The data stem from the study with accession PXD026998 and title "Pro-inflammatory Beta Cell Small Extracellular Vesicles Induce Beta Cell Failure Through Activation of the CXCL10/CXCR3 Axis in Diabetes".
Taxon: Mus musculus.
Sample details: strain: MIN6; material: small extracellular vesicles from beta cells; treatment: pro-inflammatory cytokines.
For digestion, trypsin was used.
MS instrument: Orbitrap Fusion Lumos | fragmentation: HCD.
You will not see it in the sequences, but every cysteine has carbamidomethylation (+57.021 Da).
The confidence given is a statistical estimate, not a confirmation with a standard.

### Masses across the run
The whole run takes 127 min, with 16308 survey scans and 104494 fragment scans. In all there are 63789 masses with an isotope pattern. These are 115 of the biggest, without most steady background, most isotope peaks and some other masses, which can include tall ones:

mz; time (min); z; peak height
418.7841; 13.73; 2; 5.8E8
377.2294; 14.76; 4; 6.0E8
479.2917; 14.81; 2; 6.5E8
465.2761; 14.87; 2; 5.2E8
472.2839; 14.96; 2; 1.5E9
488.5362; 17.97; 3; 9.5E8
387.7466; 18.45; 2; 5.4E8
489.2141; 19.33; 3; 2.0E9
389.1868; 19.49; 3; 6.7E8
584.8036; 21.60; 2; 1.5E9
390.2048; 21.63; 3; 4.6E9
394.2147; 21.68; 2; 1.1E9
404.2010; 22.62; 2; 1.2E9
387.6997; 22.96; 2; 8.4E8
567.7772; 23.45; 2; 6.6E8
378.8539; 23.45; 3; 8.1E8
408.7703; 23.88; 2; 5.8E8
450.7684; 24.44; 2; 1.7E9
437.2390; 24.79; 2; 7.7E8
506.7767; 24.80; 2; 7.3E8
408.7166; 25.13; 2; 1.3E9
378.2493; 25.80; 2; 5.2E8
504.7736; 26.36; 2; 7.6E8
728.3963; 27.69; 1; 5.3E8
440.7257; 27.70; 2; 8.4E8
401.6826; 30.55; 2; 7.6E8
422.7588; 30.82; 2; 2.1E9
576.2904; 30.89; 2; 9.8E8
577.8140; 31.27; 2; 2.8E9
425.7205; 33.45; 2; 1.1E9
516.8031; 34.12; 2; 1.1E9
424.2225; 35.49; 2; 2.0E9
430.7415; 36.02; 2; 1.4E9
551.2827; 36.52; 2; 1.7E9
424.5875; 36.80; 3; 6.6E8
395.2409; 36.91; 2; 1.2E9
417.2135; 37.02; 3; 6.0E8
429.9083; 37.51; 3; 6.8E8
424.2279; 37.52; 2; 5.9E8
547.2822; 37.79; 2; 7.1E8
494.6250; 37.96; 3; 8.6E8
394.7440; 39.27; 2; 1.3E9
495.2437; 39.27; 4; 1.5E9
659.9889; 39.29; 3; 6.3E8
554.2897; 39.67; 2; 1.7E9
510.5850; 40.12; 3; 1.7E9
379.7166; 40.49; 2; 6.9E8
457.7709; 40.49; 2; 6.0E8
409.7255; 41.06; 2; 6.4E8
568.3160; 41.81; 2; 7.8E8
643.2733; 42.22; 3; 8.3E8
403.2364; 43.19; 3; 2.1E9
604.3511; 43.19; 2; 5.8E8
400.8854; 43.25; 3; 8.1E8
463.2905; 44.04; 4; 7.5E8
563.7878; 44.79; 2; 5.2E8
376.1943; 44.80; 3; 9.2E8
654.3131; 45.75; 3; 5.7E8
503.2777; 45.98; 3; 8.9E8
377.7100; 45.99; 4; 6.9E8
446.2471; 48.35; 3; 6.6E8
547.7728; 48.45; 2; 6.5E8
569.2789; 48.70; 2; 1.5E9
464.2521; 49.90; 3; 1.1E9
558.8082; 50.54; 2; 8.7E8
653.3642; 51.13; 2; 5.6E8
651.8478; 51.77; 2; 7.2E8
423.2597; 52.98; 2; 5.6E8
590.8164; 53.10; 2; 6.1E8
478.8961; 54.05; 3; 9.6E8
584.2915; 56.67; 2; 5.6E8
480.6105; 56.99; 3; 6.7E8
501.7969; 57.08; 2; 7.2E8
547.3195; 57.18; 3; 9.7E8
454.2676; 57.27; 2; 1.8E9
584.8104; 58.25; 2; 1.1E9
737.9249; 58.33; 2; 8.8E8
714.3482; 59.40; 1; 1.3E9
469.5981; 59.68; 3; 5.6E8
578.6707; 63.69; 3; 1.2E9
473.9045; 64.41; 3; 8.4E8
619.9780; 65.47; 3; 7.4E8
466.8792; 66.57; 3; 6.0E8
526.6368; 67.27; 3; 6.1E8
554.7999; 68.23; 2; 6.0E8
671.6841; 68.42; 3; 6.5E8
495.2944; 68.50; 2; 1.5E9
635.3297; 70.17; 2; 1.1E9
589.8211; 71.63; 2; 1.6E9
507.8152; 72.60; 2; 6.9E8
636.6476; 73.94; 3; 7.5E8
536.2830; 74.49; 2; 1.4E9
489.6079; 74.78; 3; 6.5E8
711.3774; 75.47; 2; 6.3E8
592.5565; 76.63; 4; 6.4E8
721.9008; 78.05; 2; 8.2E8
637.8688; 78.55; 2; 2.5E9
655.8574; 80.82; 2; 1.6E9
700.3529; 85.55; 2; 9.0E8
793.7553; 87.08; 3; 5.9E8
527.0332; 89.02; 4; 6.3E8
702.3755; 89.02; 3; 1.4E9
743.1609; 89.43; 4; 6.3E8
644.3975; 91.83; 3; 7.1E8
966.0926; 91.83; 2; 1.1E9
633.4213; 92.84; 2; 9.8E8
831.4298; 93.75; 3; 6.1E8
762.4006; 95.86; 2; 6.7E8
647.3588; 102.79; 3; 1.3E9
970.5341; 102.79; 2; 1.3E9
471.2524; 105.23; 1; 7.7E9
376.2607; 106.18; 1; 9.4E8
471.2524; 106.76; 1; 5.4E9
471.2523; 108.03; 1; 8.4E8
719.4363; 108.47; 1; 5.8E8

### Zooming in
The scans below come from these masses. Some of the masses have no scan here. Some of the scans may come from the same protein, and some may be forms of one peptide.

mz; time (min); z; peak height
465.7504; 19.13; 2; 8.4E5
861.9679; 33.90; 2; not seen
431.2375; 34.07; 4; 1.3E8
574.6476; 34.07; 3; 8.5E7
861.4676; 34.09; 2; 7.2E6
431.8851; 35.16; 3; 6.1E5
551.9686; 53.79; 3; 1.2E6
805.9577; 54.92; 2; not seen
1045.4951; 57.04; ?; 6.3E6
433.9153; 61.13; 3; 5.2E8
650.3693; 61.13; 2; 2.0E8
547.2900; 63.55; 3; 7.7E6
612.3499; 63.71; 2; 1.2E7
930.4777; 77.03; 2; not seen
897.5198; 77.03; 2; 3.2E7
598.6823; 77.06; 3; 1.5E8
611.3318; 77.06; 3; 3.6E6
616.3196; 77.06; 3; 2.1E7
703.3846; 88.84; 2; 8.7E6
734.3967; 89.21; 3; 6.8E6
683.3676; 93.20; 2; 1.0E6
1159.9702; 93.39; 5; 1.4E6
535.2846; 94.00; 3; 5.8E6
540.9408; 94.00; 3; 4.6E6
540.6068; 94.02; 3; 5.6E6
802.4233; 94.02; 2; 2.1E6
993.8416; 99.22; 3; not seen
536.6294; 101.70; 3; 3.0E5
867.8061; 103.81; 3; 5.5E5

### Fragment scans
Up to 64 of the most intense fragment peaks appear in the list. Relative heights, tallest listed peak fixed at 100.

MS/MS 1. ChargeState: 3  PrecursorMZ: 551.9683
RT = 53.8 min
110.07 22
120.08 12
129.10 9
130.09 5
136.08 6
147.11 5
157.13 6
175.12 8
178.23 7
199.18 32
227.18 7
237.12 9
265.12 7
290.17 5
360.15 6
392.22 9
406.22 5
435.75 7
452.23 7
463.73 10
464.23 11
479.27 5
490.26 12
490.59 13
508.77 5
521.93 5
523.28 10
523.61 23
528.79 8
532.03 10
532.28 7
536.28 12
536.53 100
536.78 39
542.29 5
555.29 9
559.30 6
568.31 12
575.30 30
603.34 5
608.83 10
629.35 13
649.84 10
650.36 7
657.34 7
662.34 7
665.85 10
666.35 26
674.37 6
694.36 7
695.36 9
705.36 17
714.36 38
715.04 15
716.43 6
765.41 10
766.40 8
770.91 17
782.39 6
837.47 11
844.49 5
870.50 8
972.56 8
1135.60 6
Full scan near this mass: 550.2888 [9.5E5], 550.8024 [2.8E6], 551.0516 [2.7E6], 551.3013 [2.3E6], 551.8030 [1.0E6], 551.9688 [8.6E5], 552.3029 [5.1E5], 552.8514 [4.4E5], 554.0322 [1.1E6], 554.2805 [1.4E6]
Interpretation: LIEYYQQLAQKEK, probability 0.99
Protein: Dynactin subunit 4 (Dctn4, Q8CBY8)
Labelled peaks:
- y1, 147.11
- y5, 603.34
- y6, 716.43
- y7, 844.49
- y8, 972.56
- y9, 1135.60
- y9^2+, 568.31
- y10^2+, 649.84
- y11^2+, 714.36
- y12^2+, 770.91
- b2, 227.18
- y1-H2O, 129.10
- y1-NH3, 130.09
- y9-H2O^2+, 559.30
- y11-H2O^2+, 705.36
- a2, 199.18
- imm(Y), 136.08

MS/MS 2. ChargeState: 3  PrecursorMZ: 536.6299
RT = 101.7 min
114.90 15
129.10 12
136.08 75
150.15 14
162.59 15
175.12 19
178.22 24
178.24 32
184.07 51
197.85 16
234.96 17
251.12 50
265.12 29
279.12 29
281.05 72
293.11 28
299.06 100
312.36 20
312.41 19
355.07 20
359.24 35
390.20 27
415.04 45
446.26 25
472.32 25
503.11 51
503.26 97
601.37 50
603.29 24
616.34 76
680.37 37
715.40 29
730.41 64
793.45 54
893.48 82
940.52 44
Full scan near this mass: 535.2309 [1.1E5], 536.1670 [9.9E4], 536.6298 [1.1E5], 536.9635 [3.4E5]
Interpretation: [Delta:H(2)C(2)]-VTFELVYEELLAR, probability 0.85; another sequence or form, probability 0.15
Labelled peaks:
- y1, 175.12
- y3, 359.24
- y4, 472.32
- y5, 601.37
- y6, 730.41
- y7, 893.48
- b4, 503.26
- b5, 616.34
- b6, 715.40
- internal FEL, 390.20
- imm(Y), 136.08

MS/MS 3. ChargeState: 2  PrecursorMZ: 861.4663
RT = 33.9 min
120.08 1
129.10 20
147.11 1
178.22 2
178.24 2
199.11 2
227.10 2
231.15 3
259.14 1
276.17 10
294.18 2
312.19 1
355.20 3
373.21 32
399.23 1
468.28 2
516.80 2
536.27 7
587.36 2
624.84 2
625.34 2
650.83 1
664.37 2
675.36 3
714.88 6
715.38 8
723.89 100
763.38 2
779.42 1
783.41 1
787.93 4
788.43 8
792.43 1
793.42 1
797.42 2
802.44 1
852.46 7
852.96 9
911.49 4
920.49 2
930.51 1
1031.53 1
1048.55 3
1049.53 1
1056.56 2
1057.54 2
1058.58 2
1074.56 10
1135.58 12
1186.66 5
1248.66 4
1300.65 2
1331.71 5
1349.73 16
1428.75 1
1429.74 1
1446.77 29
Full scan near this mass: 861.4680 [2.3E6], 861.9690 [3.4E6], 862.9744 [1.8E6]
Interpretation: FKPTLSQQQKYPEK, probability 0.99
Labelled peaks:
- y1, 147.11
- y3, 373.21
- y4, 536.27
- y5, 664.37
- y6, 792.43
- y7, 920.49
- y8, 1048.55
- y9, 1135.58
- y10, 1248.66
- y10^2+, 624.84
- y13^2+, 787.93
- b2, 276.17
- b5, 587.36
- b7, 802.44
- b8, 930.51
- b9, 1058.58
- b10, 1186.66
- b11, 1349.73
- b11^2+, 675.36
- b12, 1446.77
- b12^2+, 723.89
- b13^2+, 788.43
- y1-H2O, 129.10
- y3-H2O, 355.20
- y8-NH3, 1031.53
- b2-NH3, 259.14
- b11-H2O, 1331.71
- b12-H2O, 1428.75
- b12-NH3, 1429.74
- b12-H2O^2+, 714.88
- b12-NH3^2+, 715.38
- b13-H2O^2+, 779.42
- precursor-H2O^2+, 852.46
- precursor-NH3^2+, 852.96
- internal PT, 199.11
- internal PE, 227.10
- internal PTL-H2O, 294.18
- internal PTL, 312.19
- internal PTLS, 399.23
- imm(F), 120.08
- y10^2+ iso1, 625.34

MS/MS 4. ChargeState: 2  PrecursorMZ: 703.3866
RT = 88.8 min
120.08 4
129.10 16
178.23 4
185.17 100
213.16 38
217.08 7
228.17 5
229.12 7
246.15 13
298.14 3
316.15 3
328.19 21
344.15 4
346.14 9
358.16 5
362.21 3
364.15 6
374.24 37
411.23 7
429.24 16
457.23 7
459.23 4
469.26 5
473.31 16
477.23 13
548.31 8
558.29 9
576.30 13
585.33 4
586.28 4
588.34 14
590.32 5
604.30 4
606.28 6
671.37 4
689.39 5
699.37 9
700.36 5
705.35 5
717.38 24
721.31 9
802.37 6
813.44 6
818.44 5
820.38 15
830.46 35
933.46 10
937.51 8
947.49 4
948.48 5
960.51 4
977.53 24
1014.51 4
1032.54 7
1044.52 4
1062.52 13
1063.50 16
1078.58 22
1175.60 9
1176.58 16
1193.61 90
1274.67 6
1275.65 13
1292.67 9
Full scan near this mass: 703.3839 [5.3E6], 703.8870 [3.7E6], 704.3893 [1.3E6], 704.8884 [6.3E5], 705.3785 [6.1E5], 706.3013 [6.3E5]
Interpretation: LVDTFLEDVKNL, probability 0.99
Labelled peaks:
- y2, 246.15
- y3, 374.24
- y4, 473.31
- y5, 588.34
- y6, 717.38
- y7, 830.46
- y8, 977.53
- y9, 1078.58
- y10, 1193.61
- y11, 1292.67
- b2, 213.16
- b3, 328.19
- b4, 429.24
- b5, 576.30
- b6, 689.39
- b7, 818.44
- b8, 933.46
- b9, 1032.54
- b11, 1274.67
- y2-NH3, 229.12
- y6-H2O, 699.37
- y6-NH3, 700.36
- y7-NH3, 813.44
- y8-NH3, 960.51
- y10-H2O, 1175.60
- y10-NH3, 1176.58
- y11-NH3, 1275.65
- b4-H2O, 411.23
- b5-H2O, 558.29
- b9-H2O, 1014.51
- a2, 185.17
- a5, 548.31
- internal DT, 217.08
- internal VK, 228.17
- internal VDT-H2O, 298.14
- internal VDT, 316.15
- internal EDV, 344.15
- internal DTF-H2O, 346.14
- internal LED, 358.16
- internal TFL, 362.21
- internal DTF, 364.15
- internal LEDV, 457.23
- internal DTFL, 477.23
- imm(F), 120.08

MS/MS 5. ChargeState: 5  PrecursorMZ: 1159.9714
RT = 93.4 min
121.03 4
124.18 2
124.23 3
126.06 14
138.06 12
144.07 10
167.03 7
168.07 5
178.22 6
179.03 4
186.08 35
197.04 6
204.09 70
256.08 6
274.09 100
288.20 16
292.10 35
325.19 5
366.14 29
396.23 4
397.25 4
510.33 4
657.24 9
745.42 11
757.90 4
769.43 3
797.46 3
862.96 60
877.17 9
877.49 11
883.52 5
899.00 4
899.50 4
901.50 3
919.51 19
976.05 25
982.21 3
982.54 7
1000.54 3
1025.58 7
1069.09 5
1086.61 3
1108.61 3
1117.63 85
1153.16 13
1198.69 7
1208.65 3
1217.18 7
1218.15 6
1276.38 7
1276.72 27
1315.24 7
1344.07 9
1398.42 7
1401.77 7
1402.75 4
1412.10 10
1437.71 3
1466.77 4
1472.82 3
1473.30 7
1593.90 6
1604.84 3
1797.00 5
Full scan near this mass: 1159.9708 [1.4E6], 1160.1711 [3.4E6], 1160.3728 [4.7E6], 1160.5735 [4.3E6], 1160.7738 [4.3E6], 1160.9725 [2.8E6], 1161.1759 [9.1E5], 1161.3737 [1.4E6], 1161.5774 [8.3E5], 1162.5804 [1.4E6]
Interpretation: none found

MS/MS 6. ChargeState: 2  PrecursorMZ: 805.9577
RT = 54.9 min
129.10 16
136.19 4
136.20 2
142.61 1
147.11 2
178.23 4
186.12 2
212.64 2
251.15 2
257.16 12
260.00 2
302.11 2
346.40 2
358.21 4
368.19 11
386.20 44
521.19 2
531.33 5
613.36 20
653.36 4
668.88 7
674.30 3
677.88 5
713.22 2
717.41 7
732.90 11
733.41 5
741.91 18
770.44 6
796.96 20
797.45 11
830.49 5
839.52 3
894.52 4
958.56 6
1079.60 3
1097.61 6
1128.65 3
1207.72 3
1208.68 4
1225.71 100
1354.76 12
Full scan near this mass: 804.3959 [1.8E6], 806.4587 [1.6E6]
Interpretation: AGKEPGLQIWRVEK, probability 0.99
Labelled peaks:
- y1, 147.11
- y4, 531.33
- y5, 717.41
- y6, 830.49
- y7, 958.56
- y9, 1128.65
- y10, 1225.71
- y10^2+, 613.36
- y11, 1354.76
- y11^2+, 677.88
- y12^2+, 741.91
- y13^2+, 770.44
- b3, 257.16
- b4, 386.20
- b7, 653.36
- b9, 894.52
- b13^2+, 732.90
- y1-H2O, 129.10
- y10-H2O, 1207.72
- y10-NH3, 1208.68
- y11-H2O^2+, 668.88
- y12-NH3^2+, 733.41
- b4-H2O, 368.19
- a4, 358.21
- precursor-H2O^2+, 796.96
- precursor-NH3^2+, 797.45
- internal GK, 186.12

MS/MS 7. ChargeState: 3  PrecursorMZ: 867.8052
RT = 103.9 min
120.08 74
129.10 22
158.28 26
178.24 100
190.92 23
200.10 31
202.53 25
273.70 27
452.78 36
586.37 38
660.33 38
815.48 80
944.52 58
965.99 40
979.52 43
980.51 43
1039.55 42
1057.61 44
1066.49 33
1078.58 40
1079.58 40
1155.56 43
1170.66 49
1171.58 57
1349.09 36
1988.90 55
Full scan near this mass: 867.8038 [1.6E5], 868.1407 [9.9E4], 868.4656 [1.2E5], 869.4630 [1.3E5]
Interpretation: IVVQGEPGDEFFIILEGTAAVLQR, probability 0.90
Protein: cAMP-dependent protein kinase type I-alpha regulatory subunit (Prkar1a, Q9DBC7)
Labelled peaks:
- y5, 586.37
- y8, 815.48
- y9, 944.52
- y10, 1057.61
- b11, 1171.58
- y18-H2O^2+, 979.52
- imm(F), 120.08

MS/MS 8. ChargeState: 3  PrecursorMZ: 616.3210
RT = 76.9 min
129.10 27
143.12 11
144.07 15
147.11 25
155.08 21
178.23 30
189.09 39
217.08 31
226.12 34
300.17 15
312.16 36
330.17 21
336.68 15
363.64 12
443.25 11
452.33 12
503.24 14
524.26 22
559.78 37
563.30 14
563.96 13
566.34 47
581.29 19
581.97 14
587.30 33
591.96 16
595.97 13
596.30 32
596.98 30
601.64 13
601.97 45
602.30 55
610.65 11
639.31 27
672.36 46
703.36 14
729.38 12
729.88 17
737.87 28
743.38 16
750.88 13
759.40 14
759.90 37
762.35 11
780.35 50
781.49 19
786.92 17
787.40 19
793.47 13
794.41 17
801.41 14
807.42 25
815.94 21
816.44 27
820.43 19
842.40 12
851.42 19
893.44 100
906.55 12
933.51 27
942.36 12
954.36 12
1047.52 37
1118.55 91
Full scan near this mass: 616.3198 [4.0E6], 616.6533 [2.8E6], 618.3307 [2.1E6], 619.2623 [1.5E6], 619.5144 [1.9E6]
Interpretation: DTIIKPLLVEPEGLEK with an iron(III) ion in place of three protons (+52.911 Da) (unlocalised), probability 0.40; another sequence or form, probability 0.60
Labelled peaks:
- y1, 147.11
- y6, 672.36
- y6^2+, 336.68
- y13^2+, 759.40
- y14^2+, 815.94
- b2, 217.08
- b3, 330.17
- b4, 443.25
- b7, 781.49
- y1-H2O, 129.10
- y13-NH3^2+, 750.88
- y14-NH3^2+, 807.42
- b3-H2O, 312.16
- b15-NH3^2+, 842.40
- a2, 189.09
- precursor-NH3^3+, 610.65
- internal IIKP, 452.33
- y14^2+ iso1, 816.44

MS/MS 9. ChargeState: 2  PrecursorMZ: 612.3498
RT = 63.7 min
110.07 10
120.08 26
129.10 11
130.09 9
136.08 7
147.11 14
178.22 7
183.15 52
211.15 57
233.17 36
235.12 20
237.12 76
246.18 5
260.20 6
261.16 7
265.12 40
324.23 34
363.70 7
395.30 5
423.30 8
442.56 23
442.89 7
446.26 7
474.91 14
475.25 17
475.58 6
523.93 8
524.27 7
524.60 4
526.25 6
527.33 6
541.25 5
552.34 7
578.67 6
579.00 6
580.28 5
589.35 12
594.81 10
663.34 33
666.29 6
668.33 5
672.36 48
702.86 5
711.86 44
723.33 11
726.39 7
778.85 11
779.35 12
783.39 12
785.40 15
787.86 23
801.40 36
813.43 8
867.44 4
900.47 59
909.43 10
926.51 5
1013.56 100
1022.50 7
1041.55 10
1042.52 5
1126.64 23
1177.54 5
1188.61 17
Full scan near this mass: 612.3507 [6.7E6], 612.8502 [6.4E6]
Interpretation: unidentified

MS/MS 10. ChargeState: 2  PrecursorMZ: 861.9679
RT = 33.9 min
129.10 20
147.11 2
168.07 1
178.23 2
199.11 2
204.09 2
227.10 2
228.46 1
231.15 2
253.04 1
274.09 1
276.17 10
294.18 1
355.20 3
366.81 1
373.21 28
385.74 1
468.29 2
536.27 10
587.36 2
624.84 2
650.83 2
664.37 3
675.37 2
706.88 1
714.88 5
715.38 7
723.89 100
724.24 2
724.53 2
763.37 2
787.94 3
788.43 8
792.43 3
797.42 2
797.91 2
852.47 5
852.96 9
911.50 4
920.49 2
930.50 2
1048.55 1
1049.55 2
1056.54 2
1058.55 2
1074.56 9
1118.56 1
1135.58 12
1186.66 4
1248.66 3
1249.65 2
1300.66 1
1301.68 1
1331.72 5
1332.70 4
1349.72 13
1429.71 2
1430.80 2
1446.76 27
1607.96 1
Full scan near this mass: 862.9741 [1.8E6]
Interpretation: FKPTLSQQQKYPEK at M+1, probability 0.99
Labelled peaks:
- y1, 147.11
- y3, 373.21
- y4, 536.27
- y5, 664.37
- y6, 792.43
- y7, 920.49
- y8, 1048.55
- y9, 1135.58
- y10, 1248.66
- y10^2+, 624.84
- y13^2+, 787.94
- b2, 276.17
- b5, 587.36
- b8, 930.50
- b9, 1058.55
- b10, 1186.66
- b11, 1349.72
- b11^2+, 675.37
- b12, 1446.76
- b12^2+, 723.89
- y1-H2O, 129.10
- y3-H2O, 355.20
- y9-NH3, 1118.56
- y12-NH3, 1429.71
- b11-H2O, 1331.72
- b11-NH3, 1332.70
- b12-H2O^2+, 714.88
- b12-NH3^2+, 715.38
- precursor-H2O^2+, 852.47
- precursor-NH3^2+, 852.96
- internal PT, 199.11
- internal PE, 227.10
- y8 iso1, 1049.55

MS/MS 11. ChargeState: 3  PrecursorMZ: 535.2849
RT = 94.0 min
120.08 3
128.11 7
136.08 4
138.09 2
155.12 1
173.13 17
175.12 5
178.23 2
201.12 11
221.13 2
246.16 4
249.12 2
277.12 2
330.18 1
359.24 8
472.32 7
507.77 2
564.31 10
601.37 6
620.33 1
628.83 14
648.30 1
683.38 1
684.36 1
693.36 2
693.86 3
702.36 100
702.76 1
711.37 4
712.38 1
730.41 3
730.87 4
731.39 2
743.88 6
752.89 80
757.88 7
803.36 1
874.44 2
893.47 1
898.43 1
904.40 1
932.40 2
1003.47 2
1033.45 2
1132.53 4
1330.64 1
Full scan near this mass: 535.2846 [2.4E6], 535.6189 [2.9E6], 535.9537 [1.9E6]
Interpretation: no reliable match

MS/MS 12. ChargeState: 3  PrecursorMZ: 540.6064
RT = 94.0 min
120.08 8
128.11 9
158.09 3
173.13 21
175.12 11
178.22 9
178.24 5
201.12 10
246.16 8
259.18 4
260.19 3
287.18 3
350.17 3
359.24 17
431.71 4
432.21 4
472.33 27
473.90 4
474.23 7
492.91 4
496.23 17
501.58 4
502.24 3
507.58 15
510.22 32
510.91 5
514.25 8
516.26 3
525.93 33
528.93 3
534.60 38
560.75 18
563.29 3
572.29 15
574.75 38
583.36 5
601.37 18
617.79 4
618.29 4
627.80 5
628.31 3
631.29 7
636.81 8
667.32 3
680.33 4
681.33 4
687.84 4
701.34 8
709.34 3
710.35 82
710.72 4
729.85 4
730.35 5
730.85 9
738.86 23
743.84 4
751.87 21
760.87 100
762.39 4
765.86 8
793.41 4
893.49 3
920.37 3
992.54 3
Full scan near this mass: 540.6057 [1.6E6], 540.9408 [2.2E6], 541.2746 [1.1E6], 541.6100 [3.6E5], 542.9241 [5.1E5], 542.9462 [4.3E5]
Against scan 2, the neutral mass is about 11.93 Da heavier. Shared peaks include scan 2's y1, y3, y4 and y5.
Interpretation: VTFELVYEELLAR, carrying a calcium ion in place of two protons (+37.947 Da) at an undetermined site, probability 0.90
Labelled peaks:
- y1, 175.12
- y2, 246.16
- y3, 359.24
- y4, 472.33
- y5, 601.37
- y8, 992.54
- y10^2+, 636.81
- y11^2+, 710.35
- y11^3+, 473.90
- y12^2+, 760.87
- y12^3+, 507.58
- b2, 201.12
- y1-NH3, 158.09
- y5-H2O, 583.36
- y11-H2O^2+, 701.34
- y12-H2O^2+, 751.87
- a2, 173.13
- precursor-H2O^3+, 534.60
- imm(F), 120.08

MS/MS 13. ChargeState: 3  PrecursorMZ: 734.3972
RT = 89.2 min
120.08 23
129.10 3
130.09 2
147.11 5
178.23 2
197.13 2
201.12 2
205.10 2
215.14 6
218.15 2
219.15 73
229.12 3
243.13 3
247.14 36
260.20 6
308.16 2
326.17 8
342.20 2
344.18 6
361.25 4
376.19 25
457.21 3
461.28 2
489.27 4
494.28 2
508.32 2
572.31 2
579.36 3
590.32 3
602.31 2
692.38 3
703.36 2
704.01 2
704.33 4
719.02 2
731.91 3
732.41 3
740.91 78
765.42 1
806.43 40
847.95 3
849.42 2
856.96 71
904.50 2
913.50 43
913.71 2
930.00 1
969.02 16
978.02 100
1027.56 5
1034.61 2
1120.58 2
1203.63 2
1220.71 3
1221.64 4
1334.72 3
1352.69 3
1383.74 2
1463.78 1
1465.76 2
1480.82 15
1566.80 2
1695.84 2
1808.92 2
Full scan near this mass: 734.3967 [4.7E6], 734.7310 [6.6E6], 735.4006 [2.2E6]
Interpretation: FVELTMPYSVIRGEAFTLK, probability 0.99
Labelled peaks:
- y1, 147.11
- y2, 260.20
- y3, 361.25
- y4, 508.32
- y5, 579.36
- y7, 765.42
- y9, 1034.61
- y11, 1220.71
- y12^2+, 692.38
- y13, 1480.82
- y13^2+, 740.91
- y14^2+, 806.43
- y15^2+, 856.96
- y16^2+, 913.50
- y17^2+, 978.02
- y18^2+, 1027.56
- b2, 247.14
- b3, 376.19
- b4, 489.27
- b5, 590.32
- y1-H2O, 129.10
- y1-NH3, 130.09
- y8-NH3, 904.50
- y13-NH3, 1463.78
- y13-H2O^2+, 731.91
- y13-NH3^2+, 732.41
- y15-H2O^2+, 847.95
- y17-H2O^2+, 969.02
- b5-H2O, 572.31
- b6-H2O, 703.36
- a2, 219.15
- a4, 461.28
- internal LT-H2O, 197.13
- internal VE-CO, 201.12
- internal LT, 215.14
- internal VE, 229.12
- internal EL, 243.13
- internal ELT-H2O, 326.17
- internal VEL, 342.20
- internal ELT, 344.18
- imm(F), 120.08

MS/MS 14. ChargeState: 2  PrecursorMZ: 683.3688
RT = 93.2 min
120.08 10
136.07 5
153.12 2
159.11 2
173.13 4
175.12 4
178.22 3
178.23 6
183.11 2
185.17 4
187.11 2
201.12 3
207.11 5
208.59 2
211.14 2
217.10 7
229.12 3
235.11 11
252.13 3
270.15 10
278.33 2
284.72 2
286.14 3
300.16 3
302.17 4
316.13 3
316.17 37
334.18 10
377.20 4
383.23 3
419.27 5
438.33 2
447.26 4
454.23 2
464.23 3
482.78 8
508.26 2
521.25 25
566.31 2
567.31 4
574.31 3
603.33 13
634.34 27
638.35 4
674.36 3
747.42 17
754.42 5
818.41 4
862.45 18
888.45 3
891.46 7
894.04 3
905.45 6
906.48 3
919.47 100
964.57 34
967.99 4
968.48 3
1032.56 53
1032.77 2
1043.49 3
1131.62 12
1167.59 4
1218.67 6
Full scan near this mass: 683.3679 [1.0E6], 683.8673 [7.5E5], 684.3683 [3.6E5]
Interpretation: FSVLGDILGSAMR, probability 0.99
Labelled peaks:
- y1, 175.12
- y3, 377.20
- y4, 464.23
- y5, 521.25
- y6, 634.34
- y7, 747.42
- y8, 862.45
- y9, 919.47
- y10, 1032.56
- y11, 1131.62
- y11^2+, 566.31
- b2, 235.11
- b3, 334.18
- b4, 447.26
- b2-H2O, 217.10
- b3-H2O, 316.17
- a2, 207.11
- a4, 419.27
- precursor-H2O^2+, 674.36
- internal SV-CO, 159.11
- internal SV, 187.11
- internal DI-CO, 201.12
- internal DI, 229.12
- internal LGD, 286.14
- imm(F), 120.08

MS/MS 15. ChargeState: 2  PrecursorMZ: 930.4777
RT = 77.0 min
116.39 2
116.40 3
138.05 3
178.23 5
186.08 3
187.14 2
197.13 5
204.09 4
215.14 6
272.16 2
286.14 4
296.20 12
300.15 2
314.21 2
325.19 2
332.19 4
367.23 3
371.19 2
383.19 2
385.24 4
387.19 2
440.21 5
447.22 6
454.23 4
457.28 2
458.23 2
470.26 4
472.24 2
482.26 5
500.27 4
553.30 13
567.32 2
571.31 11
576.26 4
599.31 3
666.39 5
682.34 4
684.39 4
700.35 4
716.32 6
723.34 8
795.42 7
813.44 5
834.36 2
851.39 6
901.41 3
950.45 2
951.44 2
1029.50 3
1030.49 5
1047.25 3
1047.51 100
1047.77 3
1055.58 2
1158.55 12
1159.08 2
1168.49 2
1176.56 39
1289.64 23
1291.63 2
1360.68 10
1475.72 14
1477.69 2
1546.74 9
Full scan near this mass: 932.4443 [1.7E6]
Interpretation: LTVADALEPVQFEDGQK, probability 0.99
Protein: cAMP-dependent protein kinase type I-alpha regulatory subunit (Prkar1a, Q9DBC7)
Labelled peaks:
- y3, 332.19
- y4, 447.22
- y5, 576.26
- y6, 723.34
- y7, 851.39
- y8, 950.45
- y9, 1047.51
- y10, 1176.56
- y11, 1289.64
- y12, 1360.68
- y13, 1475.72
- y14, 1546.74
- b2, 215.14
- b3, 314.21
- b4, 385.24
- b5, 500.27
- b6, 571.31
- b7, 684.39
- b8, 813.44
- y7-NH3, 834.36
- y9-H2O, 1029.50
- y9-NH3, 1030.49
- y10-H2O, 1158.55
- b2-H2O, 197.13
- b3-H2O, 296.20
- b4-H2O, 367.23
- b5-H2O, 482.26
- b6-H2O, 553.30
- b7-H2O, 666.39
- b8-H2O, 795.42
- a2, 187.14
- internal TVA, 272.16
- internal VAD, 286.14
- internal DAL, 300.15
- internal PVQ, 325.19
- internal ADAL, 371.19
- internal TVAD, 387.19
- internal EPVQ, 454.23
- internal PVQFED, 716.32

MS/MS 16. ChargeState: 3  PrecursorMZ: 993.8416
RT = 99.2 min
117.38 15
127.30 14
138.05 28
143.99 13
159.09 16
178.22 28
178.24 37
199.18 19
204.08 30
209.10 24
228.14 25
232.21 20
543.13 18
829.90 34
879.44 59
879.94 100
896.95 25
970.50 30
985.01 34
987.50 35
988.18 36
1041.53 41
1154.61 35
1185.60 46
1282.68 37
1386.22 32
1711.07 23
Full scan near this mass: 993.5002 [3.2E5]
Interpretation: NLELTDKANWPENGLQLAEVFFTAEK at M+2, probability 0.60; another sequence or form, probability 0.40
Protein: Kinetochore-associated protein 1 (Kntc1, Q8C3Y4), if the peptide is right
Labelled peaks:
- y8, 970.50
- y9, 1041.53
- y10, 1154.61
- y11, 1282.68
- y16^2+, 896.95
- b2, 228.14
- b10, 1185.60
- precursor-NH3^3+, 987.50
- imm(W), 159.09

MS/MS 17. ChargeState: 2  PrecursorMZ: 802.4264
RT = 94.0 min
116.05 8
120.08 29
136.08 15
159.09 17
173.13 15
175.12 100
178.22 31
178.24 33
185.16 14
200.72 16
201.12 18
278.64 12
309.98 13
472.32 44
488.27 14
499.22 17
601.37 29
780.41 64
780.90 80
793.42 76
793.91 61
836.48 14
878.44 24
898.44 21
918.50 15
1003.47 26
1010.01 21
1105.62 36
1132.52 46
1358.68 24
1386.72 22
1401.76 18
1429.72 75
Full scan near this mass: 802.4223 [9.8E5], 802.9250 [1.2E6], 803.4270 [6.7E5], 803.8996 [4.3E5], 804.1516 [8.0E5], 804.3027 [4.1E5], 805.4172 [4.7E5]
Against scan 2, the neutral mass is about 4.03 Da lighter. The peaks in common include scan 2's y1, y4 and y5. Moved by the same mass: scan 2's b4 to 499.22.
Interpretation: VTFELVYEELLAR + a sodium ion in place of a proton (+21.982 Da) (site open), probability 0.90
Labelled peaks:
- y1, 175.12
- y4, 472.32
- y5, 601.37
- y9, 1105.62
- b2, 201.12
- b4, 499.22
- b8, 1003.47
- b9, 1132.52
- b11, 1358.68
- b12, 1429.72
- a2, 173.13
- precursor-H2O^2+, 793.42
- precursor-NH3^2+, 793.91
- imm(F), 120.08
- imm(Y), 136.08

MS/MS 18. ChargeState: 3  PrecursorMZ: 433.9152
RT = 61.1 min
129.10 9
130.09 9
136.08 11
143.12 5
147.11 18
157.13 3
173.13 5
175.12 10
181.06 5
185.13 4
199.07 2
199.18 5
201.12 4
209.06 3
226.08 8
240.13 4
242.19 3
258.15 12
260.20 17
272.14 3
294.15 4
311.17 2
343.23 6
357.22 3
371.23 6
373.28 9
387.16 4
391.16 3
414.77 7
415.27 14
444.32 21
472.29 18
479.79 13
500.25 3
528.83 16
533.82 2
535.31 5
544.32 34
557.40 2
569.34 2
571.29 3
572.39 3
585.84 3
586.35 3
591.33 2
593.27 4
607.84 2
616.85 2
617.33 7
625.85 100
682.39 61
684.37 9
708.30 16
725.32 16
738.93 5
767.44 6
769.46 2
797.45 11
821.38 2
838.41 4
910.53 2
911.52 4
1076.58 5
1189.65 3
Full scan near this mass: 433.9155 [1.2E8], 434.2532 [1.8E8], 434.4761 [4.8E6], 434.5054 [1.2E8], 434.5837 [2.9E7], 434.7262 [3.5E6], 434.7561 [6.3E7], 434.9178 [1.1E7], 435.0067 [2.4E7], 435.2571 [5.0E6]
Interpretation: ENLDRDIALLK, probability 0.99
Labelled peaks:
- y1, 147.11
- y2, 260.20
- y3, 373.28
- y4, 444.32
- y5, 557.40
- y7^2+, 414.77
- y8^2+, 472.29
- y9^2+, 528.83
- y10^2+, 585.84
- y1-H2O, 129.10
- y1-NH3, 130.09
- y2-H2O, 242.19
- b2-H2O, 226.08
- b6-H2O, 725.32
- b7-H2O, 838.41
- internal DRD, 387.16
- internal LDRD, 500.25

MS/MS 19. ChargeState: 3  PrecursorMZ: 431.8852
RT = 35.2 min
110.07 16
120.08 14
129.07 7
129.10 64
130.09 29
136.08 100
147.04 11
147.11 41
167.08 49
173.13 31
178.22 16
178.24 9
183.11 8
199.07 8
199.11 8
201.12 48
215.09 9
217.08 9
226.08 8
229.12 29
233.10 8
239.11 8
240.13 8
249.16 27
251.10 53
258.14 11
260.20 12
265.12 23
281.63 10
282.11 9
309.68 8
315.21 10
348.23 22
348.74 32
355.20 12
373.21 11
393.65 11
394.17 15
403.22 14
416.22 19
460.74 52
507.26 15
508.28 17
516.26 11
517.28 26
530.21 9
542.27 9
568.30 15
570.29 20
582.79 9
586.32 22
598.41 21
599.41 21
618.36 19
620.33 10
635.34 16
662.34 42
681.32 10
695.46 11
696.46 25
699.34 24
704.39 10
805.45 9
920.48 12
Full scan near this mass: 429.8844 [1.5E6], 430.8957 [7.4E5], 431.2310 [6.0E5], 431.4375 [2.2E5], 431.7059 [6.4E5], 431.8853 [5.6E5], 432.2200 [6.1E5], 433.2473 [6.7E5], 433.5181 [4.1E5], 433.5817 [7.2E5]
Interpretation: EMLDTNKDSLK, probability 0.99
Protein: AP-3 complex subunit beta-2 (Ap3b2, Q9JME5)
Labelled peaks:
- y1, 147.11
- y2, 260.20
- y6, 704.39
- y7, 805.45
- y7^2+, 403.22
- y8, 920.48
- y8^2+, 460.74
- y9^2+, 517.28
- y10^2+, 582.79
- y1-H2O, 129.10
- y1-NH3, 130.09
- y9-H2O^2+, 508.28
- a2, 233.10

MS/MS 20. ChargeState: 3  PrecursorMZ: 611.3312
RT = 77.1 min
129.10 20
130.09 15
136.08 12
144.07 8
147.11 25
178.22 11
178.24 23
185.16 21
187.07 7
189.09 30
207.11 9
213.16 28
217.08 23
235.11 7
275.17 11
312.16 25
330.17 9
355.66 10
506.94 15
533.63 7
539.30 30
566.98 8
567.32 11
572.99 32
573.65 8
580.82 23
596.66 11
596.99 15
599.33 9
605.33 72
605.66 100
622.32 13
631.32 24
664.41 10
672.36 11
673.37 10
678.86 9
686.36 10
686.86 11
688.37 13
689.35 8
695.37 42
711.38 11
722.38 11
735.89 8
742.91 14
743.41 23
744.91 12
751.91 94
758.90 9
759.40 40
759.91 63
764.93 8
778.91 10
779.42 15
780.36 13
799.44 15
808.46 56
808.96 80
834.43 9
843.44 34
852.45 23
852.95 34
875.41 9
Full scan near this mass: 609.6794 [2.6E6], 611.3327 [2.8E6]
Interpretation: DTIIKPLLVEPEGLEK with a calcium ion in place of two protons (+37.947 Da); the site is not settled, probability 0.90
Labelled peaks:
- y1, 147.11
- y6, 672.36
- y11^2+, 631.32
- y12^2+, 695.37
- y13^2+, 751.91
- y14^2+, 808.46
- y14^3+, 539.30
- y15^3+, 572.99
- b2, 217.08
- b3, 330.17
- b10^2+, 580.82
- b13^2+, 722.38
- b14^2+, 778.91
- b15^2+, 843.44
- y1-H2O, 129.10
- y1-NH3, 130.09
- y11-H2O^2+, 622.32
- y12-H2O^2+, 686.36
- y12-NH3^2+, 686.86
- y13-H2O^2+, 742.91
- y13-NH3^2+, 743.41
- y14-H2O^2+, 799.44
- b3-H2O, 312.16
- b15-H2O^2+, 834.43
- a2, 189.09
- precursor-H2O^3+, 605.33
- precursor-NH3^3+, 605.66
- internal LV-CO, 185.16
- internal EG, 187.07
- internal LV, 213.16
- b14^2+ iso1, 779.42
- y14^2+ iso1, 808.96

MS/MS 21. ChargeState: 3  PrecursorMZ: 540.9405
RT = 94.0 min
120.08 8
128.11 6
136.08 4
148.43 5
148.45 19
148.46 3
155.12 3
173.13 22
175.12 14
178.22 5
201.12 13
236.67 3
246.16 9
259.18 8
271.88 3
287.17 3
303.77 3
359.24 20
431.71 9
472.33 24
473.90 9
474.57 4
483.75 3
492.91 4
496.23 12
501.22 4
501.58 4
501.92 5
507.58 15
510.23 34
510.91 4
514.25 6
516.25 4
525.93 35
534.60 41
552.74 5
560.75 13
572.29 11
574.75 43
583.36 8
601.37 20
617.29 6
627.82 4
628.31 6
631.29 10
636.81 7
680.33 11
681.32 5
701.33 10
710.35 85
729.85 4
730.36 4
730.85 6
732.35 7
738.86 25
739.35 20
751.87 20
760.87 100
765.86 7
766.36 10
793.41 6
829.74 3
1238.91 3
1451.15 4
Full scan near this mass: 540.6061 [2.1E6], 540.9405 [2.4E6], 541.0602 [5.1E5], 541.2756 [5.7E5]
Interpretation: SLQECSQWELALR at M+1, probability 0.55; another sequence or form, probability 0.45
Protein: Kinetochore-associated protein 1 (Kntc1, Q8C3Y4), if the peptide is right
Labelled peaks:
- y1, 175.12
- y3, 359.24
- y4, 472.33
- y4^2+, 236.67
- y5, 601.37
- y11^2+, 710.35
- y11^3+, 473.90
- b2, 201.12
- y5-H2O, 583.36
- y11-H2O^2+, 701.33
- a2, 173.13
- precursor-H2O^3+, 534.60

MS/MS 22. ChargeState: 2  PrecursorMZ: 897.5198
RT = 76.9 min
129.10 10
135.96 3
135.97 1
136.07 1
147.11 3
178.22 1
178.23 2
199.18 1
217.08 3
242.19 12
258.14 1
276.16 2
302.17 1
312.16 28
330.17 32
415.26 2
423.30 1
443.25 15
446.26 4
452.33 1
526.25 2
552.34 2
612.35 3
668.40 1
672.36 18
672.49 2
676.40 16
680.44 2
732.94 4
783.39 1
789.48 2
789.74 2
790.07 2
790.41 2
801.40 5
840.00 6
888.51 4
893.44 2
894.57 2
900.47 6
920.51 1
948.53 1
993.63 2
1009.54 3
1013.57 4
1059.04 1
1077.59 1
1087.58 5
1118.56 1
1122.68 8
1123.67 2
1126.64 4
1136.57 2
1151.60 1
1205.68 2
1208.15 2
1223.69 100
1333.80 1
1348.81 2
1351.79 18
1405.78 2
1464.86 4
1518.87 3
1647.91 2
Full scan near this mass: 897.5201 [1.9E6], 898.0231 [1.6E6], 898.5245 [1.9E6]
Relative to scan 20, the neutral mass is about 37.95 Da lighter. Recurring here: scan 20's b2, b3, y1 and y6. Moved by the same mass, divided by the ion's charge: that scan's y11^2+ to 612.35, y12^2+ to 676.40, y13^2+ to 732.94, y14^2+ to 789.48.
Interpretation: DTIIKPLLVEPEGLEK, probability 0.99
Labelled peaks:
- y1, 147.11
- y2, 276.16
- y4, 446.26
- y6, 672.36
- y7, 801.40
- y8, 900.47
- y10, 1126.64
- y11, 1223.69
- y11^2+, 612.35
- y12, 1351.79
- y12^2+, 676.40
- y13, 1464.86
- y13^2+, 732.94
- y14^2+, 789.48
- y15^2+, 840.00
- b2, 217.08
- b3, 330.17
- b4, 443.25
- b6, 668.40
- b8, 894.57
- b9, 993.63
- b10, 1122.68
- b14, 1518.87
- y1-H2O, 129.10
- y2-H2O, 258.14
- y7-H2O, 783.39
- y11-H2O, 1205.68
- b3-H2O, 312.16
- a3, 302.17
- a4, 415.26
- precursor-H2O^2+, 888.51
- internal IK, 242.19
- internal IIKP, 452.33
- internal PEGLE, 526.25
- internal PLLVE, 552.34

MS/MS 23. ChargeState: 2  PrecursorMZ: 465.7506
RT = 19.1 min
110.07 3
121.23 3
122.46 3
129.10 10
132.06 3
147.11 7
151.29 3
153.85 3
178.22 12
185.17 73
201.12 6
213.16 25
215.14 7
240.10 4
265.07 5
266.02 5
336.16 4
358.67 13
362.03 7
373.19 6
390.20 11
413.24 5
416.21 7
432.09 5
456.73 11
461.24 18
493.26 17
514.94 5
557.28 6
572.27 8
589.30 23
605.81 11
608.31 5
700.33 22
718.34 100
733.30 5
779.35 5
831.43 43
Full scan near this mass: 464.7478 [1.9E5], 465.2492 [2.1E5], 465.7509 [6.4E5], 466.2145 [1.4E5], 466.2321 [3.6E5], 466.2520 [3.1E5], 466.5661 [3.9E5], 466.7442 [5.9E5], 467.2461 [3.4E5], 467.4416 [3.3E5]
Interpretation: VLEQANEK, probability 0.99
Protein: Kinetochore-associated protein 1 (Kntc1, Q8C3Y4)
Labelled peaks:
- y1, 147.11
- y3, 390.20
- y4, 461.24
- y5, 589.30
- y6, 718.34
- y7, 831.43
- y7^2+, 416.21
- b2, 213.16
- y1-H2O, 129.10
- y5-NH3, 572.27
- y6-H2O, 700.33
- a2, 185.17

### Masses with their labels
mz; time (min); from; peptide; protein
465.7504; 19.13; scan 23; VLEQANEK; Kntc1
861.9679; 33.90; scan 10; FKPTLSQQQKYPEK at M+1; -
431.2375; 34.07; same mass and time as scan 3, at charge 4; FKPTLSQQQKYPEK; -
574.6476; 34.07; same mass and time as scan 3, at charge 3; FKPTLSQQQKYPEK; -
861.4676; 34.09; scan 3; FKPTLSQQQKYPEK; -
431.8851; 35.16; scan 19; EMLDTNKDSLK; Ap3b2
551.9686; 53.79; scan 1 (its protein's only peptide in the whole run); LIEYYQQLAQKEK; Dctn4 (rests on one peptide)
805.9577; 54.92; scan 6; AGKEPGLQIWRVEK; -
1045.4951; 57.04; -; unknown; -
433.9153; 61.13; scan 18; ENLDRDIALLK; -
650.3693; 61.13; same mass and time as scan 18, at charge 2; ENLDRDIALLK; -
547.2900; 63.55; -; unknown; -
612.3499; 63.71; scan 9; unknown; -
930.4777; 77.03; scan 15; LTVADALEPVQFEDGQK; Prkar1a
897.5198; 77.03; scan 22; DTIIKPLLVEPEGLEK; -
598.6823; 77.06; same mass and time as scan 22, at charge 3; DTIIKPLLVEPEGLEK; -
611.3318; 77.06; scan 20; DTIIKPLLVEPEGLEK with a calcium ion in place of two protons (+37.947 Da) (unlocalised); -
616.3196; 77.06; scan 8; DTIIKPLLVEPEGLEK + an iron(III) ion in place of three protons (+52.911 Da) (site open) (only a guess); -
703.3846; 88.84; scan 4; LVDTFLEDVKNL; -
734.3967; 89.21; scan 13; FVELTMPYSVIRGEAFTLK; -
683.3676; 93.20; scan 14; FSVLGDILGSAMR; -
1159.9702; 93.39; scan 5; unknown; -
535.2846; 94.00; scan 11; unknown; -
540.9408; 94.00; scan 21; SLQECSQWELALR at M+1 (uncertain); Kntc1, if the peptide is right
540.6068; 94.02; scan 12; VTFELVYEELLAR with a calcium ion in place of two protons (+37.947 Da) (unlocalised); -
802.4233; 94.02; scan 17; VTFELVYEELLAR + a sodium ion in place of a proton (+21.982 Da) (site open); -
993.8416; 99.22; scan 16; NLELTDKANWPENGLQLAEVFFTAEK at M+2 (uncertain); Kntc1, if the peptide is right
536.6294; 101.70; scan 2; [Delta:H(2)C(2)]-VTFELVYEELLAR; -
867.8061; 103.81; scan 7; IVVQGEPGDEFFIILEGTAAVLQR; Prkar1a

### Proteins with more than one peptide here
- Scans 7 and 15: 2 peptides of cAMP-dependent protein kinase type I-alpha regulatory subunit (Prkar1a, Q9DBC7). These scans cover residues 265-305 of its 381 residues.